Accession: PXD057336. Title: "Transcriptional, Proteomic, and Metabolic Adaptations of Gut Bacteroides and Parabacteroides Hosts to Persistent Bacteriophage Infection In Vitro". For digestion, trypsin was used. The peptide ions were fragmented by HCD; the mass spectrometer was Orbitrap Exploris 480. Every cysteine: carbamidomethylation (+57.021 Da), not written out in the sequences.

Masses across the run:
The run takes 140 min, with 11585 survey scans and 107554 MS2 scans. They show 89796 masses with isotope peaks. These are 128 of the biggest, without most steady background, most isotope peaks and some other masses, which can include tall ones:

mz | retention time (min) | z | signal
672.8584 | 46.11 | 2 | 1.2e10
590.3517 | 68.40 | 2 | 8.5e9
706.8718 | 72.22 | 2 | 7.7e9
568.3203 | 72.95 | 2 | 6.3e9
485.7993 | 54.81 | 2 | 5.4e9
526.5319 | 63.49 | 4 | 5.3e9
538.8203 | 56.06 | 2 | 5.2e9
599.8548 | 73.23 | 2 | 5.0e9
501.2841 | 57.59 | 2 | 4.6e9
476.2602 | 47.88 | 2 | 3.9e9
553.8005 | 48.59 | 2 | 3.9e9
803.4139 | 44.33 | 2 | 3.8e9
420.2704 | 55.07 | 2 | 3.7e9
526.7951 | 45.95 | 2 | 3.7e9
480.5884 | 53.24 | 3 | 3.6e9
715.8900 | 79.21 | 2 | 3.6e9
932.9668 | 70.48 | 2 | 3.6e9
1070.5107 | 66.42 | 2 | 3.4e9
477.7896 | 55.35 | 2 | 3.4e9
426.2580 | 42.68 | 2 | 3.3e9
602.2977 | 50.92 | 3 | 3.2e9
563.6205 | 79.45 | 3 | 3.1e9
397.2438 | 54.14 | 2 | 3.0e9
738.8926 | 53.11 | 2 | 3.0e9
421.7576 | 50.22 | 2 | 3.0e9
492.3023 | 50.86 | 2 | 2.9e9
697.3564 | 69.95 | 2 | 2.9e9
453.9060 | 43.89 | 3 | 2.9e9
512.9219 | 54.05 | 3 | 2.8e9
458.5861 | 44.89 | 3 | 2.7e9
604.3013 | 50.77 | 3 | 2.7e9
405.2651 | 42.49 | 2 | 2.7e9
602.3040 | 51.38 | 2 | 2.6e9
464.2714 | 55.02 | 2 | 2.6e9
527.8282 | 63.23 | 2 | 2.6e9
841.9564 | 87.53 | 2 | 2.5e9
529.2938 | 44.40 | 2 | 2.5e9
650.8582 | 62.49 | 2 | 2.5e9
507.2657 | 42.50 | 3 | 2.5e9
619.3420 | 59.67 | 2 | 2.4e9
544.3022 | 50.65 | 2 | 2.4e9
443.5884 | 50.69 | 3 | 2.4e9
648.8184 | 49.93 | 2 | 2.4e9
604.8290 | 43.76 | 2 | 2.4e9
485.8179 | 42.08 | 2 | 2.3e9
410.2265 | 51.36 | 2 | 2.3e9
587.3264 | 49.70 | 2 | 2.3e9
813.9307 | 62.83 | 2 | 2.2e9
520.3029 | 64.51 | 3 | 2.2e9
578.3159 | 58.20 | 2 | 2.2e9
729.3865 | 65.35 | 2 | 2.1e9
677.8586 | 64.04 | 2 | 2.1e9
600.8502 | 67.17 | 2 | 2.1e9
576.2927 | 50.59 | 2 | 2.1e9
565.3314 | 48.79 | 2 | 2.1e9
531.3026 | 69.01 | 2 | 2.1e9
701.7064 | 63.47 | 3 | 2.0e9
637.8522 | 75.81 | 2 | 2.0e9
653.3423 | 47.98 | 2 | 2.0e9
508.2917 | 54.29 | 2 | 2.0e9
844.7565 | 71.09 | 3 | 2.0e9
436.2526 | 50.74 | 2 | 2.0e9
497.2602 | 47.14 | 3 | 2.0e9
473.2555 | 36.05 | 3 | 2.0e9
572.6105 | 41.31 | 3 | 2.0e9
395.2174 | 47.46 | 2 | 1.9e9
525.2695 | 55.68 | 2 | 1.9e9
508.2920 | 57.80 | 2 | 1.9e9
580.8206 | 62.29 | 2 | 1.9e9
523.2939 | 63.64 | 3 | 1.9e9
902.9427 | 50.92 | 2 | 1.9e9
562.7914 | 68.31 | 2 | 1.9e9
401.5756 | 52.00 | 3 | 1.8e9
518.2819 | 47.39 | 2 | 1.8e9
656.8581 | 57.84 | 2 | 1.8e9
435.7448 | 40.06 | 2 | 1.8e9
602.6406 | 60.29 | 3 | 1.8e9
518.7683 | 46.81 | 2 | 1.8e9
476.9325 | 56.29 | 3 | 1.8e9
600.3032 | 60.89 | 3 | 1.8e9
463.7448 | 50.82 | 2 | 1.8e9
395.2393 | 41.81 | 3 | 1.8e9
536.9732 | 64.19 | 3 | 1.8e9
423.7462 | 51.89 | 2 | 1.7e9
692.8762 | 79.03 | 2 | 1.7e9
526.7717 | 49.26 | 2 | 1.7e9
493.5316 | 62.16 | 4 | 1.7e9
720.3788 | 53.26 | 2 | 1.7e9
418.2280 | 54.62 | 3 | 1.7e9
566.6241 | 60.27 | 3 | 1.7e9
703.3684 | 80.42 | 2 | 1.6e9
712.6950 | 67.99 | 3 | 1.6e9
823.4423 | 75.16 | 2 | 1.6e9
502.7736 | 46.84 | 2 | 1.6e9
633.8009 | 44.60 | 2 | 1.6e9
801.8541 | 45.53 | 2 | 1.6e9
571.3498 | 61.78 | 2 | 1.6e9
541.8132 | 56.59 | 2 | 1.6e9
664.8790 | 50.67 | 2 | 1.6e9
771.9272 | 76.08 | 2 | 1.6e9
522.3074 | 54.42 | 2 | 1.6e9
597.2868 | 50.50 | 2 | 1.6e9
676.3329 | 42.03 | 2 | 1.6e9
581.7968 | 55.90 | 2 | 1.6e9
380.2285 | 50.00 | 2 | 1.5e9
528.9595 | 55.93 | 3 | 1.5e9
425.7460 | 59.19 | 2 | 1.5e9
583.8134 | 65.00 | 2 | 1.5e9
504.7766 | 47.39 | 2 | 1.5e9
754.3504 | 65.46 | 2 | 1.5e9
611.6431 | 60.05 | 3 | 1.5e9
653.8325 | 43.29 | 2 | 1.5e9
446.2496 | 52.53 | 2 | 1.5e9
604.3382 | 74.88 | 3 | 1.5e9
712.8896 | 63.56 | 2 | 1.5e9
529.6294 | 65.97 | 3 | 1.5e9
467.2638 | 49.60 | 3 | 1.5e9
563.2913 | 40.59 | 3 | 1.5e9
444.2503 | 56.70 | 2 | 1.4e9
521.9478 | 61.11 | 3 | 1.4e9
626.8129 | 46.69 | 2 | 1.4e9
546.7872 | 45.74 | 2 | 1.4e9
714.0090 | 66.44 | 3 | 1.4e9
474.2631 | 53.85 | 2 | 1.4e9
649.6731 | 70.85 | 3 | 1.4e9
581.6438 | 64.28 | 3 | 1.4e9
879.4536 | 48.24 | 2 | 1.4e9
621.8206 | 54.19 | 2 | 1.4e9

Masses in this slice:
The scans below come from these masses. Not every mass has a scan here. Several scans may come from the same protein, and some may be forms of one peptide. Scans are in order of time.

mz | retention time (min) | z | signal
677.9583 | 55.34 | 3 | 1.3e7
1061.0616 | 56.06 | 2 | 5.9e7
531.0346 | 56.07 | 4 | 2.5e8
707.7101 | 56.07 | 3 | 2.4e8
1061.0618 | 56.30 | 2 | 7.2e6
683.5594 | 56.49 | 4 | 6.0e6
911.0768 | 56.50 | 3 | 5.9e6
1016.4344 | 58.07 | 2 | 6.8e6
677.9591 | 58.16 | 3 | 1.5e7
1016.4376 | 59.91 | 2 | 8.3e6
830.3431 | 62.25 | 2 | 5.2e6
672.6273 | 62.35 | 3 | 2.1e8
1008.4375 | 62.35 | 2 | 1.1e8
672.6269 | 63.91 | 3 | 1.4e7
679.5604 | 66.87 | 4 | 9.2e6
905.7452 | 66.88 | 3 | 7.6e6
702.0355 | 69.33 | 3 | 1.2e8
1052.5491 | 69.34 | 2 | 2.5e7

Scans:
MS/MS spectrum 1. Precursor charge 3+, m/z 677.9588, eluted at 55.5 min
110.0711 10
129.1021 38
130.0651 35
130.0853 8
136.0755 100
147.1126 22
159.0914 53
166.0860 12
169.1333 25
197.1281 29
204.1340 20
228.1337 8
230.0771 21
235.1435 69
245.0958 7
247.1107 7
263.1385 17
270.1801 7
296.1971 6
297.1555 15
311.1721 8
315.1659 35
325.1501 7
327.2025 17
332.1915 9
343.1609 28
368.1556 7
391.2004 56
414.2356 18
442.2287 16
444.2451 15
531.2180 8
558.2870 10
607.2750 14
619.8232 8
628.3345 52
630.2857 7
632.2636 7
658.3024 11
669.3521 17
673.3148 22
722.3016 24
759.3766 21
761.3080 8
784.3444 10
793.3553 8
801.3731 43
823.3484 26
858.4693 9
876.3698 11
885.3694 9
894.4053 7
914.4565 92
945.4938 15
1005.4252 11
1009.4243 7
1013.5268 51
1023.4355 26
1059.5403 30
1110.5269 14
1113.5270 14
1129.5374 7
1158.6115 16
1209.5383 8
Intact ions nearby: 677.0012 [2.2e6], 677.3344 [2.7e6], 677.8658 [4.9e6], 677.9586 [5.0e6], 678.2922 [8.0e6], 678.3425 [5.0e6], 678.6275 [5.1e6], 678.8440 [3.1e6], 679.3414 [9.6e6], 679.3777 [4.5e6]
Explained peaks: 147.1126 = y1 +K | 391.2004 = y3 +PM[Oxidation] | 607.2750 = y5 +TD | 722.3016 = y6 +D | 823.3484 = y7 +T | 1009.4243 = y8 +W | 885.3694 = y14^2+ | 263.1385 = b2 +YV | 630.2857 = b5 +ETH | 793.3553 = b6 +Y | 894.4053 = b7 +T | 1023.4355 = b8 +E | 129.1021 = y1-18 | 130.0853 = y1-17 | 327.2025 = y3-64 | 658.3024 = y6-64 | 876.3698 = y14-18^2+ | 1005.4252 = b8-18 | 235.1435 = a2 | 368.1556 = int(ETH) | 531.2180 = int(ETHY) | 110.0711 = immonium H | 136.0755 = immonium Y | 159.0914 = immonium W
Best hit: YVETHYTEWTDTDPM[Oxidation]K
Est. probability: 0.99
Likely also present: GDGLVLQDNPAEK (2+), giving 230.0771 = b3 | 343.1609 = b4 | 442.2287 = b5 | 444.2451 = y4 | 558.2870 = y5 | 673.3148 = y6 | 801.3731 = y7 | 914.4565 = y8 | 1013.5268 = y9

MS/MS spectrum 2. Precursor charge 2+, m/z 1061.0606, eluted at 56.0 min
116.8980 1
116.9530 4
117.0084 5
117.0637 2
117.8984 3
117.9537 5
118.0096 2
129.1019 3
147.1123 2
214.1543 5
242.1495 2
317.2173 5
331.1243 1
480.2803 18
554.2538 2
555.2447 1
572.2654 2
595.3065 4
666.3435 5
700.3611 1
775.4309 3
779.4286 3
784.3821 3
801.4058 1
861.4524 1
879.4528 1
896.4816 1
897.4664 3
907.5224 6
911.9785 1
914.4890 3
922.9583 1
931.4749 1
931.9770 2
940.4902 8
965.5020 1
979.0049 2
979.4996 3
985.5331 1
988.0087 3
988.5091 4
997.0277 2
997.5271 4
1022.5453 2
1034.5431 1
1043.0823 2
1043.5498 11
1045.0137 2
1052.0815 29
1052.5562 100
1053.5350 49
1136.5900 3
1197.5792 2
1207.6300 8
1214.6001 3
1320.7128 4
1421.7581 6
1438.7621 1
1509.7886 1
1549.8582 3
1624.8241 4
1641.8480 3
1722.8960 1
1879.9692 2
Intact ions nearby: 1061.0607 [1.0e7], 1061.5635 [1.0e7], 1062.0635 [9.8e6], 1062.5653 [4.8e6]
Explained peaks: 147.1123 = y1 +K | 317.2173 = y3 +GL | 480.2803 = y4 +Y | 595.3065 = y5 +D | 666.3435 = y6 +A | 779.4286 = y7 +L | 907.5224 = y8 +K | 1022.5453 = y9 +D | 1136.5900 = y10 +N | 1207.6300 = y11 +A | 1320.7128 = y12 +I | 1421.7581 = y13 +T | 1549.8582 = y14 +K | 775.4309 = y14^2+ | 861.4524 = y16^2+ +GD | 911.9785 = y17^2+ +T | 1879.9692 = y18 +G | 940.4902 = y18^2+ | 997.0277 = y19^2+ +I | 242.1495 = b2 +QI | 572.2654 = b6 | 700.3611 = b7 +K | 801.4058 = b8 +T | 914.4890 = b9 +I | 985.5331 = b10 +A | 1214.6001 = b12 +ND | 1641.8480 = b16 | 988.0087 = b19^2+ +YGL | 129.1019 = y1-18 | 931.9770 = y18-17^2+ | 988.5091 = y19-17^2+ | 554.2538 = b6-18 | 555.2447 = b6-17 | 784.3821 = b8-17 | 896.4816 = b9-18 | 897.4664 = b9-17 | 1197.5792 = b12-17 | 1438.7621 = b14-17 | 1509.7886 = b15-17 | 1624.8241 = b16-17 | 922.9583 = b18-17^2+ | 979.0049 = b19-18^2+ | 979.4996 = b19-17^2+ | 214.1543 = a2 | 1052.5562 = precursor-17^2+ | 331.1243 = int(GTGD) | 997.5271 = y19^2+ M+1
Best hit: QIGTGDKTIANDKLADYGLK
Est. probability: 0.99

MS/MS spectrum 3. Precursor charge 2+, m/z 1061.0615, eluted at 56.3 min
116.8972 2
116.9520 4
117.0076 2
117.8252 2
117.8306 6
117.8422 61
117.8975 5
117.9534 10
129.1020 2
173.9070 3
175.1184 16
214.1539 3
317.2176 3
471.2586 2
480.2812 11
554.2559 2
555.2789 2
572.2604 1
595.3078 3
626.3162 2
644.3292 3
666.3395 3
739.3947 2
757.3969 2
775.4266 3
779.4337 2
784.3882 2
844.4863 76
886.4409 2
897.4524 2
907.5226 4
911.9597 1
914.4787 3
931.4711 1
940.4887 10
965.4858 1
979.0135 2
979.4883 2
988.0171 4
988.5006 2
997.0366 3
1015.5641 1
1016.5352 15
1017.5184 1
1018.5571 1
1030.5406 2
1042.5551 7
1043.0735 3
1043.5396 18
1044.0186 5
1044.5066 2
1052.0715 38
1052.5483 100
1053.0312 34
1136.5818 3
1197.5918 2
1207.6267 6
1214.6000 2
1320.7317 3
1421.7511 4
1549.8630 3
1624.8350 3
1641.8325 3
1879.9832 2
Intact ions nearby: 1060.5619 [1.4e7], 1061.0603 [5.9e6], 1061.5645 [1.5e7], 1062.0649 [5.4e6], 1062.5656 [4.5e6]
Same precursor as scan 2 and at about the same time. The peaks in common include that scan's y11, y12, y13, y14, y14^2+, y18, y18^2+ and y19^2+.
Explained peaks: 317.2176 = y3 +GLK | 480.2812 = y4 +Y | 595.3078 = y5 +D | 666.3395 = y6 +A | 779.4337 = y7 +L | 907.5226 = y8 +K | 1136.5818 = y10 +ND | 1207.6267 = y11 +A | 1320.7317 = y12 +I | 1421.7511 = y13 +T | 1549.8630 = y14 +K | 775.4266 = y14^2+ | 1879.9832 = y18 | 940.4887 = y18^2+ | 997.0366 = y19^2+ +I | 572.2604 = b6 | 914.4787 = b9 +KTI | 1214.6000 = b12 +AND | 1641.8325 = b16 | 931.4711 = b18^2+ +YG | 988.0171 = b19^2+ +L | 129.1020 = y1-18 | 554.2559 = b6-18 | 784.3882 = b8-17 | 897.4524 = b9-17 | 1197.5918 = b12-17 | 1624.8350 = b16-17 | 979.0135 = b19-18^2+ | 979.4883 = b19-17^2+ | 214.1539 = a2 | 1052.0715 = precursor-18^2+ | 1052.5483 = precursor-17^2+ | 471.2586 = int(NDKL)
Best hit: QIGTGDKTIANDKLADYGLK
Est. probability: 0.99

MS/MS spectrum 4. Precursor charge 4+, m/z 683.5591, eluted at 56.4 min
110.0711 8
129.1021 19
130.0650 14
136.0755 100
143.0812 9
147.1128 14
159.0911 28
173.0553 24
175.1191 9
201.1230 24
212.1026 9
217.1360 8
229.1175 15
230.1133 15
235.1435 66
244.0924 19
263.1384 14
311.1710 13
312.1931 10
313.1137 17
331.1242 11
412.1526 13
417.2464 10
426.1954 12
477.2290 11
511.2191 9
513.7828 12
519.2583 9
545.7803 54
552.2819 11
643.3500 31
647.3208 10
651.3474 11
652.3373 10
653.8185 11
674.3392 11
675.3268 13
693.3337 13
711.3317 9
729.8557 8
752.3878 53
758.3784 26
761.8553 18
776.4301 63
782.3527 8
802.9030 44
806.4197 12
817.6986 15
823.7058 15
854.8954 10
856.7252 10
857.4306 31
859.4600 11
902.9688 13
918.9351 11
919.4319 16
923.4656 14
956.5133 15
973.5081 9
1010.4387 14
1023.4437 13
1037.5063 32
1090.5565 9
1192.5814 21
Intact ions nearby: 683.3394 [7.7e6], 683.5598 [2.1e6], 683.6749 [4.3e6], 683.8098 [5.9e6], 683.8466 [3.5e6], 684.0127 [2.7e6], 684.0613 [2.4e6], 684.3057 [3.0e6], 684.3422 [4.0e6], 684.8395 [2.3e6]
Against scan 1, this peptide measures about 699.35 Da heavier. Shared peaks include that scan's b2, b8 and y1. Moved by the same mass: scan 1's y3 to 1090.5565 (y10 here).
Explained peaks: 147.1128 = y1 +K | 477.2290 = y5 | 1090.5565 = y10 | 545.7803 = y10^2+ | 653.8185 = y12^2+ +TD | 711.3317 = y13^2+ +D | 761.8553 = y14^2+ +T | 854.8954 = y15^2+ +W | 823.7058 = y21^3+ | 856.7252 = y22^3+ +V | 263.1384 = b2 +YV | 1023.4437 = b8 | 129.1021 = y1-18 | 230.1133 = y5-18^2+ | 513.7828 = y10-64^2+ | 729.8557 = y14-64^2+ | 235.1435 = a2 | 331.1242 = int(GTGD) | 110.0711 = immonium H | 136.0755 = immonium Y | 159.0911 = immonium W
Best hit: YVETHYTEWTDTDPM[Oxidation]KQIGTGDK
Est. probability: 0.90

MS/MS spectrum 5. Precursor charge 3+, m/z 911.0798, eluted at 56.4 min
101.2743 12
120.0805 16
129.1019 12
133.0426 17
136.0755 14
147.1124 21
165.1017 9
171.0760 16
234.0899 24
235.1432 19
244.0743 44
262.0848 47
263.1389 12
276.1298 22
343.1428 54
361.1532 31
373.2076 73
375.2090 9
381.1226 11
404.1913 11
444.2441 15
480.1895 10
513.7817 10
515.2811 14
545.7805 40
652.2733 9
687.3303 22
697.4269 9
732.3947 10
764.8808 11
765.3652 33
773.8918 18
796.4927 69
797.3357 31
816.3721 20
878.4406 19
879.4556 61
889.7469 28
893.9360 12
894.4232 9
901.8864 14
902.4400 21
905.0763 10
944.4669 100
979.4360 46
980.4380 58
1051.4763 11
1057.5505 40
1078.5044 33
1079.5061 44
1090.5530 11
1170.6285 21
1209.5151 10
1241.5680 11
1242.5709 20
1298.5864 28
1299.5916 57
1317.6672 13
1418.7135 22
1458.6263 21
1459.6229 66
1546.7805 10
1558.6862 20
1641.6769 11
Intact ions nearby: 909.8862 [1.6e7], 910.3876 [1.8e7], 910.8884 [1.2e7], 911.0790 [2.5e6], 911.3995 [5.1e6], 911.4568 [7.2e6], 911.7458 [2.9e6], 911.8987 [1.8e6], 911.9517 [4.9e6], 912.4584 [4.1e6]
Same neutral mass as scan 4, at another charge and at about the same time. Recurring here: scan 4's b2, y1, y10 and y10^2+.
Explained peaks: 147.1124 = y1 +K | 1090.5530 = y10 | 545.7805 = y10^2+ | 1051.4763 = y18^2+ | 263.1389 = b2 +YV | 1209.5151 = b9 | 1641.6769 = b13 | 129.1019 = y1-18 | 513.7817 = y10-64^2+ | 235.1432 = a2 | 889.7469 = precursor-64^3+ | 905.0763 = precursor-18^3+ | 136.0755 = immonium Y
Best hit: YVETHYTEWTDTDPM[Oxidation]KQIGTGDK
Est. probability: 0.60
Next best: something else (0.40)
Likely also present: CTVCGYVYEGDAAPEK (2+), giving 262.0848 = b2 | 361.1532 = b3 | 373.2076 = y3 | 444.2441 = y4 | 515.2811 = y5 | 687.3303 = y7 | 816.3721 = y8 | 979.4360 = y9 | 1078.5044 = y10 | 1241.5680 = y11 | 1298.5864 = y12 | 1458.6263 = y13

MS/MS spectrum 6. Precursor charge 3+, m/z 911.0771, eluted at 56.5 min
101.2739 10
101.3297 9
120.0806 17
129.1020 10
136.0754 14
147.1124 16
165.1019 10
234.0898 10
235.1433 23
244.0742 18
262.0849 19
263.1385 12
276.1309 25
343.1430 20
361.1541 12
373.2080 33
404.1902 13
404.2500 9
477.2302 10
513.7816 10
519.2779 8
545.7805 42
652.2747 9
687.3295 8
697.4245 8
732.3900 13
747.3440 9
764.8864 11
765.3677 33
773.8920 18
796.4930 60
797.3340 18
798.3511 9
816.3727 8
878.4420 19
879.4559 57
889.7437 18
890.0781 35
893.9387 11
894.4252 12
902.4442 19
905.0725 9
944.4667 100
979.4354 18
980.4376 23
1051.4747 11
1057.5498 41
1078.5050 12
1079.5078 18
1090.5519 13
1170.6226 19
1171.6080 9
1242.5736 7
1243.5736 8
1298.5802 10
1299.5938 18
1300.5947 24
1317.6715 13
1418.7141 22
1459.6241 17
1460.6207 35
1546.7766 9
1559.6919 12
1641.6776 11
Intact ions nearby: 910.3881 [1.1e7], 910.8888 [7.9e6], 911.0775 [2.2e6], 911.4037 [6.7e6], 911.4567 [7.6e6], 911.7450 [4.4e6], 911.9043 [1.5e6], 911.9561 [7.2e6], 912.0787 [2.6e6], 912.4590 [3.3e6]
Same neutral mass as scan 4, in a different charge state and at about the same time. Shared peaks include scan 4's b2, y1, y5, y10 and y10^2+.
Explained peaks: 147.1124 = y1 +K | 477.2302 = y5 | 1090.5519 = y10 | 545.7805 = y10^2+ | 1051.4747 = y18^2+ | 263.1385 = b2 +YV | 1641.6776 = b13 | 129.1020 = y1-18 | 513.7816 = y10-64^2+ | 235.1433 = a2 | 889.7437 = precursor-64^3+ | 905.0725 = precursor-18^3+ | 136.0754 = immonium Y | 890.0781 = precursor-64^3+ M+1
Best hit: YVETHYTEWTDTDPM[Oxidation]KQIGTGDK
Est. probability: 0.60
Next best: something else (0.40)
Likely also present: FQQTM[Oxidation]ILPDNVDKEK (2+), giving 404.1902 = b3 | 404.2500 = y3 | 519.2779 = y4 | 652.2747 = b5 | 732.3900 = y6 | 878.4420 = b7 | 944.4667 = y8 | 1057.5498 = y9 | 1317.6715 = y11 | 1418.7141 = y12 | 1546.7766 = y13

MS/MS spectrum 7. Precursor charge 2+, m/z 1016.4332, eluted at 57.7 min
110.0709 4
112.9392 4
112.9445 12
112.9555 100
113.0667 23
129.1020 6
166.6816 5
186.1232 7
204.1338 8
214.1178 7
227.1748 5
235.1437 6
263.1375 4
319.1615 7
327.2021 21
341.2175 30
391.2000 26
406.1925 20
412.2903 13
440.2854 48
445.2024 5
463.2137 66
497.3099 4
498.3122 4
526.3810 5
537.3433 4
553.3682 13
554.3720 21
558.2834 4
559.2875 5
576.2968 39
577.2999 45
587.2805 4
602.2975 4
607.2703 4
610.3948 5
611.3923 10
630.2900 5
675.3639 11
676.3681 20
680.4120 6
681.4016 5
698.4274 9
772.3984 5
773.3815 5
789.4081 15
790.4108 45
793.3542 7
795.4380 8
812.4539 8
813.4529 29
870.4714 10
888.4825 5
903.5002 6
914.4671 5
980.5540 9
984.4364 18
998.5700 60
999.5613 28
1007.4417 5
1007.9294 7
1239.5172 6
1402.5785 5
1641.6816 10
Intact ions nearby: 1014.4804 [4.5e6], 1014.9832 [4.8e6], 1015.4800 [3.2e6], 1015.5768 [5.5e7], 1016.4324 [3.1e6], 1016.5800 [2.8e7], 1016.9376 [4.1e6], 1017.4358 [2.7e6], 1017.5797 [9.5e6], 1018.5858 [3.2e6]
The same neutral mass as scan 1, in a different charge state, but 2 min later. Recurring here: that scan's b2, b5, b6, y3 and y5.
Explained peaks: 391.2000 = y3 +PM[Oxidation]K | 607.2703 = y5 +TD | 1239.5172 = y10 | 1402.5785 = y11 +Y | 263.1375 = b2 +YV | 630.2900 = b5 +ETH | 793.3542 = b6 +Y | 1641.6816 = b13 | 129.1020 = y1-18 | 327.2021 = y3-64 | 235.1437 = a2 | 984.4364 = precursor-64^2+ | 1007.4417 = precursor-18^2+ | 1007.9294 = precursor-17^2+ | 110.0709 = immonium H
Best hit: YVETHYTEWTDTDPM[Oxidation]K
Est. probability: 0.90

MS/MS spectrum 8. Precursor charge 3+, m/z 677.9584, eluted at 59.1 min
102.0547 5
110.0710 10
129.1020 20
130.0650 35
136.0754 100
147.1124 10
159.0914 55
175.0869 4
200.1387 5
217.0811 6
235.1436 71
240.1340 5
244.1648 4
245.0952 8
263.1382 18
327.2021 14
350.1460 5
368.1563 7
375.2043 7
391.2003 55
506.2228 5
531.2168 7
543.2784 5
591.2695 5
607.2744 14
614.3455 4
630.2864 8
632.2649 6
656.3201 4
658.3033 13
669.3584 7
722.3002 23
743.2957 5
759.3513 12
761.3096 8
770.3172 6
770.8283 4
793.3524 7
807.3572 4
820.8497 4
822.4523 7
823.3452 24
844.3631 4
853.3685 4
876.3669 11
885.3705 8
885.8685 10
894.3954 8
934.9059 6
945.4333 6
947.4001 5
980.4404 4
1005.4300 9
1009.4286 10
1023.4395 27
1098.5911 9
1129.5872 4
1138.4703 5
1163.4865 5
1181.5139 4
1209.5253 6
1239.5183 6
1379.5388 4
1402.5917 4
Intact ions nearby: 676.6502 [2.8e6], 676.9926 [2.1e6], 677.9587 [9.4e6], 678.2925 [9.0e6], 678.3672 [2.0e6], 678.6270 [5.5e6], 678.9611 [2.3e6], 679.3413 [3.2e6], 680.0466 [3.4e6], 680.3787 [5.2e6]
Same precursor as scan 1, but 4 min later. Shared peaks include that scan's b8, y1, y3, y5, y6, y7, y8 and y14^2+.
Explained peaks: 147.1124 = y1 +K | 391.2003 = y3 +PM[Oxidation] | 506.2228 = y4 +D | 607.2744 = y5 +T | 722.3002 = y6 +D | 823.3452 = y7 +T | 1009.4286 = y8 +W | 1138.4703 = y9 +E | 1239.5183 = y10 +T | 1402.5917 = y11 +Y | 770.3172 = y12^2+ +H | 820.8497 = y13^2+ +T | 885.3705 = y14^2+ +E | 934.9059 = y15^2+ +V | 263.1382 = b2 +YV | 630.2864 = b5 +ETH | 793.3524 = b6 +Y | 894.3954 = b7 +T | 1023.4395 = b8 +E | 1209.5253 = b9 +W | 129.1020 = y1-18 | 327.2021 = y3-64 | 543.2784 = y5-64 | 658.3033 = y6-64 | 759.3513 = y7-64 | 945.4333 = y8-64 | 761.3096 = y12-18^2+ | 853.3685 = y14-64^2+ | 876.3669 = y14-18^2+ | 1005.4300 = b8-18 | 235.1436 = a2 | 217.0811 = int(TD) | 245.0952 = int(PM[Oxidation]) | 350.1460 = int(ETH-18) | 368.1563 = int(ETH) | 531.2168 = int(ETHY) | 102.0547 = immonium E | 110.0710 = immonium H | 136.0754 = immonium Y | 159.0914 = immonium W | 885.8685 = y14^2+ M+1
Best hit: YVETHYTEWTDTDPM[Oxidation]K
Est. probability: 0.99

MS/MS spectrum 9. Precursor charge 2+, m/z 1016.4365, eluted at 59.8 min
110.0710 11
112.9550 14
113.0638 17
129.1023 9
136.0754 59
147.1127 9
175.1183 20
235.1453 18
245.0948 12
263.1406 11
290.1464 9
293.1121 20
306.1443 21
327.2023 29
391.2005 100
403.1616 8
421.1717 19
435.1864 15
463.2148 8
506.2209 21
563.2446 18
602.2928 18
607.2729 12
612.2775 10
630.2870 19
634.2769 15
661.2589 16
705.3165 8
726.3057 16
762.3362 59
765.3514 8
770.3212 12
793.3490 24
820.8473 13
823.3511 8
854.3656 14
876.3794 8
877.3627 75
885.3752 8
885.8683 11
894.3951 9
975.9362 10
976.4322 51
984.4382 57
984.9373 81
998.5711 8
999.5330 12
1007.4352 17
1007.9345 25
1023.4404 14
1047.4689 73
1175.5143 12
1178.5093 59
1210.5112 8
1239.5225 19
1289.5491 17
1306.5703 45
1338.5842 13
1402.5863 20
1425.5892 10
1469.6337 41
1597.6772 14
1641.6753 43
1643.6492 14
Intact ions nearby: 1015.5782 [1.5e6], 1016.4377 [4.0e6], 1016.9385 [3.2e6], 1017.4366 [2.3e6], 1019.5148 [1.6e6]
Explained peaks: 175.1183 = y1 +R | 290.1464 = y2 +D | 506.2209 = y4 +SE | 634.2769 = y5 +Q | 705.3165 = y6 +A | 762.3362 = y7 +G | 877.3627 = y8 +D | 976.4322 = y9 +V | 1047.4689 = y10 +A | 1178.5093 = y11 +M | 1306.5703 = y12 +Q | 1469.6337 = y13 +Y | 1597.6772 = y14 +Q | 306.1443 = b3 +AAY | 435.1864 = b4 +E | 563.2446 = b5 +Q | 726.3057 = b6 +Y | 854.3656 = b7 +Q | 1289.5491 = y12-17 | 1007.4352 = precursor-18^2+ | 293.1121 = int(YE) | 403.1616 = int(YEQ-18) | 421.1717 = int(YEQ) | 136.0754 = immonium Y | 1007.9345 = precursor-18^2+ M+1
Best hit: AAYEQYQMAVDGAQSEDR
Est. probability: 0.90

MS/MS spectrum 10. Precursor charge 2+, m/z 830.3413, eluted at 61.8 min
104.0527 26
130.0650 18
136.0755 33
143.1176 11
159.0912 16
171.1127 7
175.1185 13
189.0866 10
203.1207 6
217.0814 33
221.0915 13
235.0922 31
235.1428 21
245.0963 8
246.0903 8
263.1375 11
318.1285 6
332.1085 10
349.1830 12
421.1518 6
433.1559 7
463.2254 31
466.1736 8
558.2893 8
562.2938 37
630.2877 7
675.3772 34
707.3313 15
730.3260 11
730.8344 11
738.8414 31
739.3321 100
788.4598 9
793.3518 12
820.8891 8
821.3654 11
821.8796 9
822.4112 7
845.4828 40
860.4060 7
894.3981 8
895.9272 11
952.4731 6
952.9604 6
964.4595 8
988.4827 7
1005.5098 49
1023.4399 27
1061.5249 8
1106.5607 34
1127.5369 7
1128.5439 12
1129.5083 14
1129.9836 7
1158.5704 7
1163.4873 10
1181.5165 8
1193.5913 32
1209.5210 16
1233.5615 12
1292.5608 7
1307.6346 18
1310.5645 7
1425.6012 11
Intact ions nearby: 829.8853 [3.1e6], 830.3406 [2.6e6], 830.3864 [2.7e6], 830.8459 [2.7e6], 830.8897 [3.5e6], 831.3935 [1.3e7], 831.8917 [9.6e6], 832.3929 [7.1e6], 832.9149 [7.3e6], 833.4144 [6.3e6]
Relative to scan 7, the neutral mass is about 372.18 Da lighter. Shared peaks include scan 7's b2, b5 and b6. Shifted by that mass: that scan's y5 to 235.0922 (y2 here).
Explained peaks: 235.0922 = y2 +TD | 263.1375 = b2 +YV | 630.2877 = b5 +ETH | 793.3518 = b6 +Y | 894.3981 = b7 +T | 1023.4399 = b8 +E | 1209.5210 = b9 +W | 1310.5645 = b10 +T | 1425.6012 = b11 +D | 217.0814 = y2-18 | 332.1085 = y3-18 | 433.1559 = y4-18 | 1292.5608 = b10-18 | 235.1428 = a2 | 318.1285 = int(TDT) | 136.0755 = immonium Y | 159.0912 = immonium W
Best hit: YVETHYTEWTDTD
Est. probability: 0.99

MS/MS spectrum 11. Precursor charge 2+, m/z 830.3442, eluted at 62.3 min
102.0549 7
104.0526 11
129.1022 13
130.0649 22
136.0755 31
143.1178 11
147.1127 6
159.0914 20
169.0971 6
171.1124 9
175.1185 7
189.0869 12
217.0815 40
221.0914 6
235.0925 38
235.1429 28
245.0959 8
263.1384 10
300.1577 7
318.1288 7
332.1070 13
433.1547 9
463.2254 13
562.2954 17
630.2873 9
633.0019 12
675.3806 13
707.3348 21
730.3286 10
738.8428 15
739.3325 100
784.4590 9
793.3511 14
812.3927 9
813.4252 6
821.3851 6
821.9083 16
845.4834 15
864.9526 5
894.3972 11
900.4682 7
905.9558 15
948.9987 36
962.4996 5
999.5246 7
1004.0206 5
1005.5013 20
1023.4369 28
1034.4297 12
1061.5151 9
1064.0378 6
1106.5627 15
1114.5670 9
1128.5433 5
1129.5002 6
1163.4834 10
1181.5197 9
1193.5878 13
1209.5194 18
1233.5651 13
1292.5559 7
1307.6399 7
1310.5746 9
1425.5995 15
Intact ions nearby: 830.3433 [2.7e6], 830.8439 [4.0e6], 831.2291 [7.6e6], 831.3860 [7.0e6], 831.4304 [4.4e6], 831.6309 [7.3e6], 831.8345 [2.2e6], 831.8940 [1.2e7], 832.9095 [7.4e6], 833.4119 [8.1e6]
The same precursor as scan 10 and at about the same time. Recurring here: that scan's b5, b6, b7, b8, b9, b10, b11 and y2.
Explained peaks: 235.0925 = y2 +TD | 263.1384 = b2 +YV | 630.2873 = b5 +ETH | 793.3511 = b6 +Y | 894.3972 = b7 +T | 1023.4369 = b8 +E | 1209.5194 = b9 +W | 1310.5746 = b10 +T | 1425.5995 = b11 +D | 217.0815 = y2-18 | 332.1070 = y3-18 | 433.1547 = y4-18 | 1292.5559 = b10-18 | 235.1429 = a2 | 1181.5197 = a9 | 318.1288 = int(TDT) | 102.0549 = immonium E | 136.0755 = immonium Y | 159.0914 = immonium W
Best hit: YVETHYTEWTDTD
Est. probability: 0.99

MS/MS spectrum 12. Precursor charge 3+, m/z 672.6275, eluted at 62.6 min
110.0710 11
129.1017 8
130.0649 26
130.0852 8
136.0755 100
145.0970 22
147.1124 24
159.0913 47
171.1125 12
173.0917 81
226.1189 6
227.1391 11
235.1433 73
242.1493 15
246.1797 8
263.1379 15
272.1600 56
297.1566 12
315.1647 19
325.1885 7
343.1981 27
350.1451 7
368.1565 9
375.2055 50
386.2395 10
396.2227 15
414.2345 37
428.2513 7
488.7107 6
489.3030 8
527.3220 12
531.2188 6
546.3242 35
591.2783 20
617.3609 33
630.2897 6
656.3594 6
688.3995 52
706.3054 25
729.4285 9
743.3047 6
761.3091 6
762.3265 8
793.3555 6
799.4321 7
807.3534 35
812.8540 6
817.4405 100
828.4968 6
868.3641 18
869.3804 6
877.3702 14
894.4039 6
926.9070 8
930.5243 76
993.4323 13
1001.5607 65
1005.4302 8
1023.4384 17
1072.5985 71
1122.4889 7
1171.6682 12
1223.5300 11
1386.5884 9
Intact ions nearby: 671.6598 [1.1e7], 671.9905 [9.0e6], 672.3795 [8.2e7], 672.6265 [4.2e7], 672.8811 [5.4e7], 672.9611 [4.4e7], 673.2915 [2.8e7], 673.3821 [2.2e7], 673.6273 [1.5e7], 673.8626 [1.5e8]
Against scan 7, the neutral mass is about 15.99 Da lighter. Shared peaks include that scan's b2, b5 and b6. Shifted by that mass: scan 7's y3 to 375.2055, y5 to 591.2783, y10 to 1223.5300, y11 to 1386.5884.
Explained peaks: 147.1124 = y1 +K | 375.2055 = y3 +PM | 591.2783 = y5 +TD | 706.3054 = y6 +D | 807.3534 = y7 +T | 993.4323 = y8 +W | 1122.4889 = y9 +E | 1223.5300 = y10 +T | 1386.5884 = y11 +Y | 762.3265 = y12^2+ +H | 812.8540 = y13^2+ +T | 877.3702 = y14^2+ +E | 926.9070 = y15^2+ +V | 263.1379 = b2 +YV | 630.2897 = b5 +ETH | 793.3555 = b6 +Y | 894.4039 = b7 +T | 1023.4384 = b8 +E | 129.1017 = y1-18 | 130.0852 = y1-17 | 488.7107 = y8-17^2+ | 868.3641 = y14-18^2+ | 1005.4302 = b8-18 | 235.1433 = a2 | 350.1451 = int(ETH-18) | 368.1565 = int(ETH) | 531.2188 = int(ETHY) | 110.0710 = immonium H | 136.0755 = immonium Y | 159.0913 = immonium W
Best hit: YVETHYTEWTDTDPMK
Est. probability: 0.99
Likely also present: TAVAAIEAAGGSVVK (2+), giving 173.0917 = b2 | 246.1797 = y2 | 272.1600 = b3 | 343.1981 = b4 | 414.2345 = b5 | 489.3030 = y5 | 527.3220 = b6 | 546.3242 = y6 | 617.3609 = y7 | 656.3594 = b7 | 688.3995 = y8 | 817.4405 = y9 | 930.5243 = y10 | 1001.5607 = y11 | 1072.5985 = y12 | 1171.6682 = y13

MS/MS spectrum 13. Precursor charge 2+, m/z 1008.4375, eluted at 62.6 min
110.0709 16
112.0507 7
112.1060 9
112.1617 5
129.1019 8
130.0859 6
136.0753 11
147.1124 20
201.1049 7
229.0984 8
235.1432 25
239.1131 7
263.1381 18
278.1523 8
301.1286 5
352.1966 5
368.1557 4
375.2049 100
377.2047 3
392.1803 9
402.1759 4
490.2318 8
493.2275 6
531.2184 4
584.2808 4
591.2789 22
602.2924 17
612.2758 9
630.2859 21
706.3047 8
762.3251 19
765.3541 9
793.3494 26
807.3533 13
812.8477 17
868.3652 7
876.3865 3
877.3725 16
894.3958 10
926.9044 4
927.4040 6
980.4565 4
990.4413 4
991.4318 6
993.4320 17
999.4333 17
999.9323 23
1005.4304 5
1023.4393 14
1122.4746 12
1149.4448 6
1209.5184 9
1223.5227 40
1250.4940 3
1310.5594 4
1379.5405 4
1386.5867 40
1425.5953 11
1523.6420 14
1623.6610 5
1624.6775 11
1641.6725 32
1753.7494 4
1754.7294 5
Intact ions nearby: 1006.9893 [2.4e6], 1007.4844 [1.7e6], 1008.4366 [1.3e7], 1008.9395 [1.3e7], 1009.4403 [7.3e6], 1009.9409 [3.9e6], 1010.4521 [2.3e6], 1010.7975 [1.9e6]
Same neutral mass as scan 12, at another charge and at about the same time. Shared peaks include that scan's y8, y9, y10, y11, y12^2+, y13^2+, y14^2+ and y15^2+.
Explained peaks: 147.1124 = y1 +K | 278.1523 = y2 +M | 375.2049 = y3 +P | 490.2318 = y4 +D | 591.2789 = y5 +T | 706.3047 = y6 +D | 807.3533 = y7 +T | 993.4320 = y8 +W | 1122.4746 = y9 +E | 1223.5227 = y10 +T | 1386.5867 = y11 +Y | 1523.6420 = y12 +H | 762.3251 = y12^2+ | 1624.6775 = y13 +T | 812.8477 = y13^2+ | 877.3725 = y14^2+ +E | 926.9044 = y15^2+ +V | 263.1381 = b2 +YV | 392.1803 = b3 +E | 493.2275 = b4 +T | 630.2859 = b5 +H | 793.3494 = b6 +Y | 894.3958 = b7 +T | 1023.4393 = b8 +E | 1209.5184 = b9 +W | 1310.5594 = b10 +T | 1425.5953 = b11 +D | 1641.6725 = b13 +TD | 129.1019 = y1-18 | 130.0859 = y1-17 | 868.3652 = y14-18^2+ | 876.3865 = b7-18 | 1005.4304 = b8-18 | 1623.6610 = b13-18 | 235.1432 = a2 | 602.2924 = a5 | 765.3541 = a6 | 999.4333 = precursor-18^2+ | 201.1049 = int(PM-28) | 229.0984 = int(PM) | 239.1131 = int(TH) | 301.1286 = int(HY) | 368.1557 = int(ETH) | 402.1759 = int(THY) | 531.2184 = int(ETHY) | 110.0709 = immonium H | 136.0753 = immonium Y | 927.4040 = y15^2+ M+1 | 999.9323 = precursor-18^2+ M+1
Best hit: YVETHYTEWTDTDPMK
Est. probability: 0.99

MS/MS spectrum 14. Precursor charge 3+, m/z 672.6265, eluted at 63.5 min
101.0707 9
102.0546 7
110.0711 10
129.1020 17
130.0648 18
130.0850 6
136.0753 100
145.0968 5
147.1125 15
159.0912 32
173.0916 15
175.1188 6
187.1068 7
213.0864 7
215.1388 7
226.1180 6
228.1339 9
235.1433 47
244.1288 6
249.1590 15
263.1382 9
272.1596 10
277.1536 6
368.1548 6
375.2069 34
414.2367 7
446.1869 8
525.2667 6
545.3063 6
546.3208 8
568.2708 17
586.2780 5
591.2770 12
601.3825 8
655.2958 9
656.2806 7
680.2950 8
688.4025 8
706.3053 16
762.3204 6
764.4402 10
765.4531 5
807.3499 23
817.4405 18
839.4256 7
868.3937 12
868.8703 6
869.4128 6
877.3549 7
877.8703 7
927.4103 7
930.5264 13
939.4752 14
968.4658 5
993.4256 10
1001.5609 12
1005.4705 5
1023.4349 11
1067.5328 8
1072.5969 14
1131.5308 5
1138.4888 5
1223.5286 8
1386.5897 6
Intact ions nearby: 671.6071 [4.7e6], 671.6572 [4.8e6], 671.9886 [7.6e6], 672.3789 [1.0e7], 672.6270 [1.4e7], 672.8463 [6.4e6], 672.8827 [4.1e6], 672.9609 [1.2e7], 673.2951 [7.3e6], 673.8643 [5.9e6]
The same neutral mass as scan 13, in a different charge state. The peaks in common include scan 13's y5, y6, y7, y8, y10, y11, y12^2+ and y14^2+.
Explained peaks: 147.1125 = y1 +K | 375.2069 = y3 +PM | 591.2770 = y5 +TD | 706.3053 = y6 +D | 807.3499 = y7 +T | 993.4256 = y8 +W | 1223.5286 = y10 +TE | 1386.5897 = y11 +Y | 762.3204 = y12^2+ +H | 877.3549 = y14^2+ +ET | 263.1382 = b2 +YV | 1023.4349 = b8 | 129.1020 = y1-18 | 130.0850 = y1-17 | 868.8703 = y14-17^2+ | 235.1433 = a2 | 213.0864 = int(DP) | 368.1548 = int(ETH) | 102.0546 = immonium E | 110.0711 = immonium H | 136.0753 = immonium Y | 159.0912 = immonium W
Best hit: YVETHYTEWTDTDPMK
Est. probability: 0.99
Likely also present: TAVAAIEAAGGSVVK (2+), giving 173.0916 = b2 | 272.1596 = b3 | 546.3208 = y6 | 817.4405 = y9 | 930.5264 = y10 | 1001.5609 = y11 | 1072.5969 = y12

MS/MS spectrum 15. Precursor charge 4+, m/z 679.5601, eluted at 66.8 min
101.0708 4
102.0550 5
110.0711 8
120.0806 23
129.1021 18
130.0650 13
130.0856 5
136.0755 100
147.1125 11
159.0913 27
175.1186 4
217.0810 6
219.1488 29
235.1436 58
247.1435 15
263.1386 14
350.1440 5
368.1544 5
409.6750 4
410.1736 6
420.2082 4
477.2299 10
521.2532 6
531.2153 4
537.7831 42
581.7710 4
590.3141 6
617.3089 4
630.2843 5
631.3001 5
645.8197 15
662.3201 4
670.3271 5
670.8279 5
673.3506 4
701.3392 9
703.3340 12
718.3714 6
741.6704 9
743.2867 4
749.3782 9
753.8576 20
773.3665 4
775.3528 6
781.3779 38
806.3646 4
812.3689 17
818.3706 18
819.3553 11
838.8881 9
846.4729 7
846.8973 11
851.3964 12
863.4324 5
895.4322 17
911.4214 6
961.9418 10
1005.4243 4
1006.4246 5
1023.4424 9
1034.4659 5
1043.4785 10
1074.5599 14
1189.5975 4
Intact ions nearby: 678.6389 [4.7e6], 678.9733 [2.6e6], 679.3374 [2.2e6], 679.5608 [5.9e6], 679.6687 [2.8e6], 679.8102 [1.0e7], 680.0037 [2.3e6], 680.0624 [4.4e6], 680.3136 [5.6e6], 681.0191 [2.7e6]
Compared with scan 4, this peptide measures about 16.00 Da lighter. Recurring here: that scan's b2, b8, y1 and y5. Shifted by that mass, divided by the ion's charge: that scan's y10 to 1074.5599, y10^2+ to 537.7831, y12^2+ to 645.8197, y13^2+ to 703.3340, y14^2+ to 753.8576.
Explained peaks: 147.1125 = y1 +K | 420.2082 = y4 +TGD | 477.2299 = y5 +G | 590.3141 = y6 +I | 718.3714 = y7 +Q | 846.4729 = y8 +K | 1074.5599 = y10 +PM | 537.7831 = y10^2+ | 645.8197 = y12^2+ +TD | 703.3340 = y13^2+ +D | 753.8576 = y14^2+ +T | 846.8973 = y15^2+ +W | 911.4214 = y16^2+ +E | 961.9418 = y17^2+ +T | 1043.4785 = y18^2+ +Y | 741.6704 = y19^3+ +H | 775.3528 = y20^3+ +T | 581.7710 = y20^4+ | 818.3706 = y21^3+ +E | 851.3964 = y22^3+ +V | 263.1386 = b2 +YV | 630.2843 = b5 +ETH | 1023.4424 = b8 +YTE | 129.1021 = y1-18 | 130.0856 = y1-17 | 701.3392 = y7-17 | 1034.4659 = y18-18^2+ | 1005.4243 = b8-18 | 235.1436 = a2 | 217.0810 = int(TD) | 350.1440 = int(ETH-18) | 368.1544 = int(ETH) | 531.2153 = int(ETHY) | 101.0708 = immonium Q | 102.0550 = immonium E | 110.0711 = immonium H | 136.0755 = immonium Y | 159.0913 = immonium W | 1006.4246 = b8-18 M+1
Best hit: YVETHYTEWTDTDPMKQIGTGDK
Est. probability: 0.99

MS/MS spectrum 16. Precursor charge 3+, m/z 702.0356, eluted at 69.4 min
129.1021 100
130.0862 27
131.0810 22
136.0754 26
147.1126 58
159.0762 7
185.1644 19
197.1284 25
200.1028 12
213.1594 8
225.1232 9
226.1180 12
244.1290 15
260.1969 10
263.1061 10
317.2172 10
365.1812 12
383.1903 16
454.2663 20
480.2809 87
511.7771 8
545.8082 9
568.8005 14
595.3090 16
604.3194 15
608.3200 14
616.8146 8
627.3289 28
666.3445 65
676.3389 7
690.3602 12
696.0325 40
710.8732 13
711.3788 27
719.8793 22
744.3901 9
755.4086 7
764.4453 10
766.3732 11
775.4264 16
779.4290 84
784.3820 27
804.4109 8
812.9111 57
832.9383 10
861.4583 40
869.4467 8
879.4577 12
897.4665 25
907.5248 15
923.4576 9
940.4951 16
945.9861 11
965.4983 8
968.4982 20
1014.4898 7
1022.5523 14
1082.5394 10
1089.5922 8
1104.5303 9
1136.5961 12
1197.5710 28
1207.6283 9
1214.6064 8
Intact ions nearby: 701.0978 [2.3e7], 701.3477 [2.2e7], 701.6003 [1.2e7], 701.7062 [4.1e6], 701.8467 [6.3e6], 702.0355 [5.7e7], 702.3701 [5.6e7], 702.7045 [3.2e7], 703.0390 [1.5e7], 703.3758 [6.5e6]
Against scan 2, the neutral mass is about 17.02 Da lighter. The peaks in common include that scan's y7, y8, y9, y10, y11, y14^2+, y16^2+ and y18^2+. Shifted by that mass: that scan's b2 to 225.1232, b8 to 784.3820, b9 to 897.4665, b10 to 968.4982, b12 to 1197.5710.
Explained peaks: 147.1126 = y1 +K | 260.1969 = y2 +L | 317.2172 = y3 +G | 480.2809 = y4 +Y | 595.3090 = y5 +D | 666.3445 = y6 +A | 779.4290 = y7 +L | 907.5248 = y8 +K | 454.2663 = y8^2+ | 1022.5523 = y9 +D | 511.7771 = y9^2+ | 1136.5961 = y10 +N | 568.8005 = y10^2+ | 1207.6283 = y11 +A | 604.3194 = y11^2+ | 711.3788 = y13^2+ +TI | 775.4264 = y14^2+ +K | 832.9383 = y15^2+ +D | 861.4583 = y16^2+ +G | 608.3200 = y17^3+ +T | 940.4951 = y18^2+ +G | 627.3289 = y18^3+ | 225.1232 = b2 +[Gln->pyro-Glu]-QI | 383.1903 = b4 +GT | 784.3820 = b8 | 897.4665 = b9 +I | 968.4982 = b10 +A | 1082.5394 = b11 +N | 1197.5710 = b12 +D | 719.8793 = b14^2+ +KL | 812.9111 = b16^2+ +AD | 129.1021 = y1-18 | 130.0862 = y1-17 | 365.1812 = b4-18 | 766.3732 = b8-18 | 879.4577 = b9-18 | 710.8732 = b14-18^2+ | 197.1284 = a2 | 696.0325 = precursor-18^3+ | 131.0810 = int(GT-28) | 159.0762 = int(GT) | 244.1290 = int(DK) | 136.0754 = immonium Y
Best hit: [Gln->pyro-Glu]-QIGTGDKTIANDKLADYGLK
Est. probability: 0.99

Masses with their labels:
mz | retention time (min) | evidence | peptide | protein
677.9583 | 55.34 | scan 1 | YVETHYTEWTDTDPM[Oxidation]K | DUF4988 domain-containing protein (A0A412P9Z9)
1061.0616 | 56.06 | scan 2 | QIGTGDKTIANDKLADYGLK | DUF4988 domain-containing protein (A0A412P9Z9)
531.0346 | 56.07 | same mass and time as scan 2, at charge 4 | QIGTGDKTIANDKLADYGLK | DUF4988 domain-containing protein (A0A412P9Z9)
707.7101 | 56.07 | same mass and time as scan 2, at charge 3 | QIGTGDKTIANDKLADYGLK | DUF4988 domain-containing protein (A0A412P9Z9)
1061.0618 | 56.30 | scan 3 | QIGTGDKTIANDKLADYGLK | DUF4988 domain-containing protein (A0A412P9Z9)
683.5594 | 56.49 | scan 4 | YVETHYTEWTDTDPM[Oxidation]KQIGTGDK | DUF4988 domain-containing protein (A0A412P9Z9)
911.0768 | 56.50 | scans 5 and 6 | YVETHYTEWTDTDPM[Oxidation]KQIGTGDK (uncertain) | DUF4988 domain-containing protein (A0A412P9Z9), if the peptide is right
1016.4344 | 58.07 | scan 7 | YVETHYTEWTDTDPM[Oxidation]K | DUF4988 domain-containing protein (A0A412P9Z9)
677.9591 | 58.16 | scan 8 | YVETHYTEWTDTDPM[Oxidation]K | DUF4988 domain-containing protein (A0A412P9Z9)
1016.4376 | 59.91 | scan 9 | AAYEQYQMAVDGAQSEDR | HlyD family efflux transporter periplasmic adaptor subunit (A0A415NEZ4)
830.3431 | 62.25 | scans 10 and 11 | YVETHYTEWTDTD | DUF4988 domain-containing protein (A0A412P9Z9)
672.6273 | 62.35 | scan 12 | YVETHYTEWTDTDPMK | DUF4988 domain-containing protein (A0A412P9Z9)
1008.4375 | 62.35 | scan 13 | YVETHYTEWTDTDPMK | DUF4988 domain-containing protein (A0A412P9Z9)
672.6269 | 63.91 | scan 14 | YVETHYTEWTDTDPMK | DUF4988 domain-containing protein (A0A412P9Z9)
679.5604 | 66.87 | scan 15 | YVETHYTEWTDTDPMKQIGTGDK | DUF4988 domain-containing protein (A0A412P9Z9)
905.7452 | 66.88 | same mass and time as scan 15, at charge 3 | YVETHYTEWTDTDPMKQIGTGDK | DUF4988 domain-containing protein (A0A412P9Z9)
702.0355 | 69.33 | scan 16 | [Gln->pyro-Glu]-QIGTGDKTIANDKLADYGLK | DUF4988 domain-containing protein (A0A412P9Z9)
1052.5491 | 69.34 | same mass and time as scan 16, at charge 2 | [Gln->pyro-Glu]-QIGTGDKTIANDKLADYGLK | DUF4988 domain-containing protein (A0A412P9Z9)

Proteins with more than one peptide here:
- Scans 1, 2, 3, 4, 7, 8, 10, 11, 12, 13, 14, 15 and 16: 4 peptides of DUF4988 domain-containing protein (DWX27_08200, A0A412P9Z9, Bacteroides intestinalis). These scans cover residues 400-435 of its 963 residues. Scans 5 and 6 may belong here too.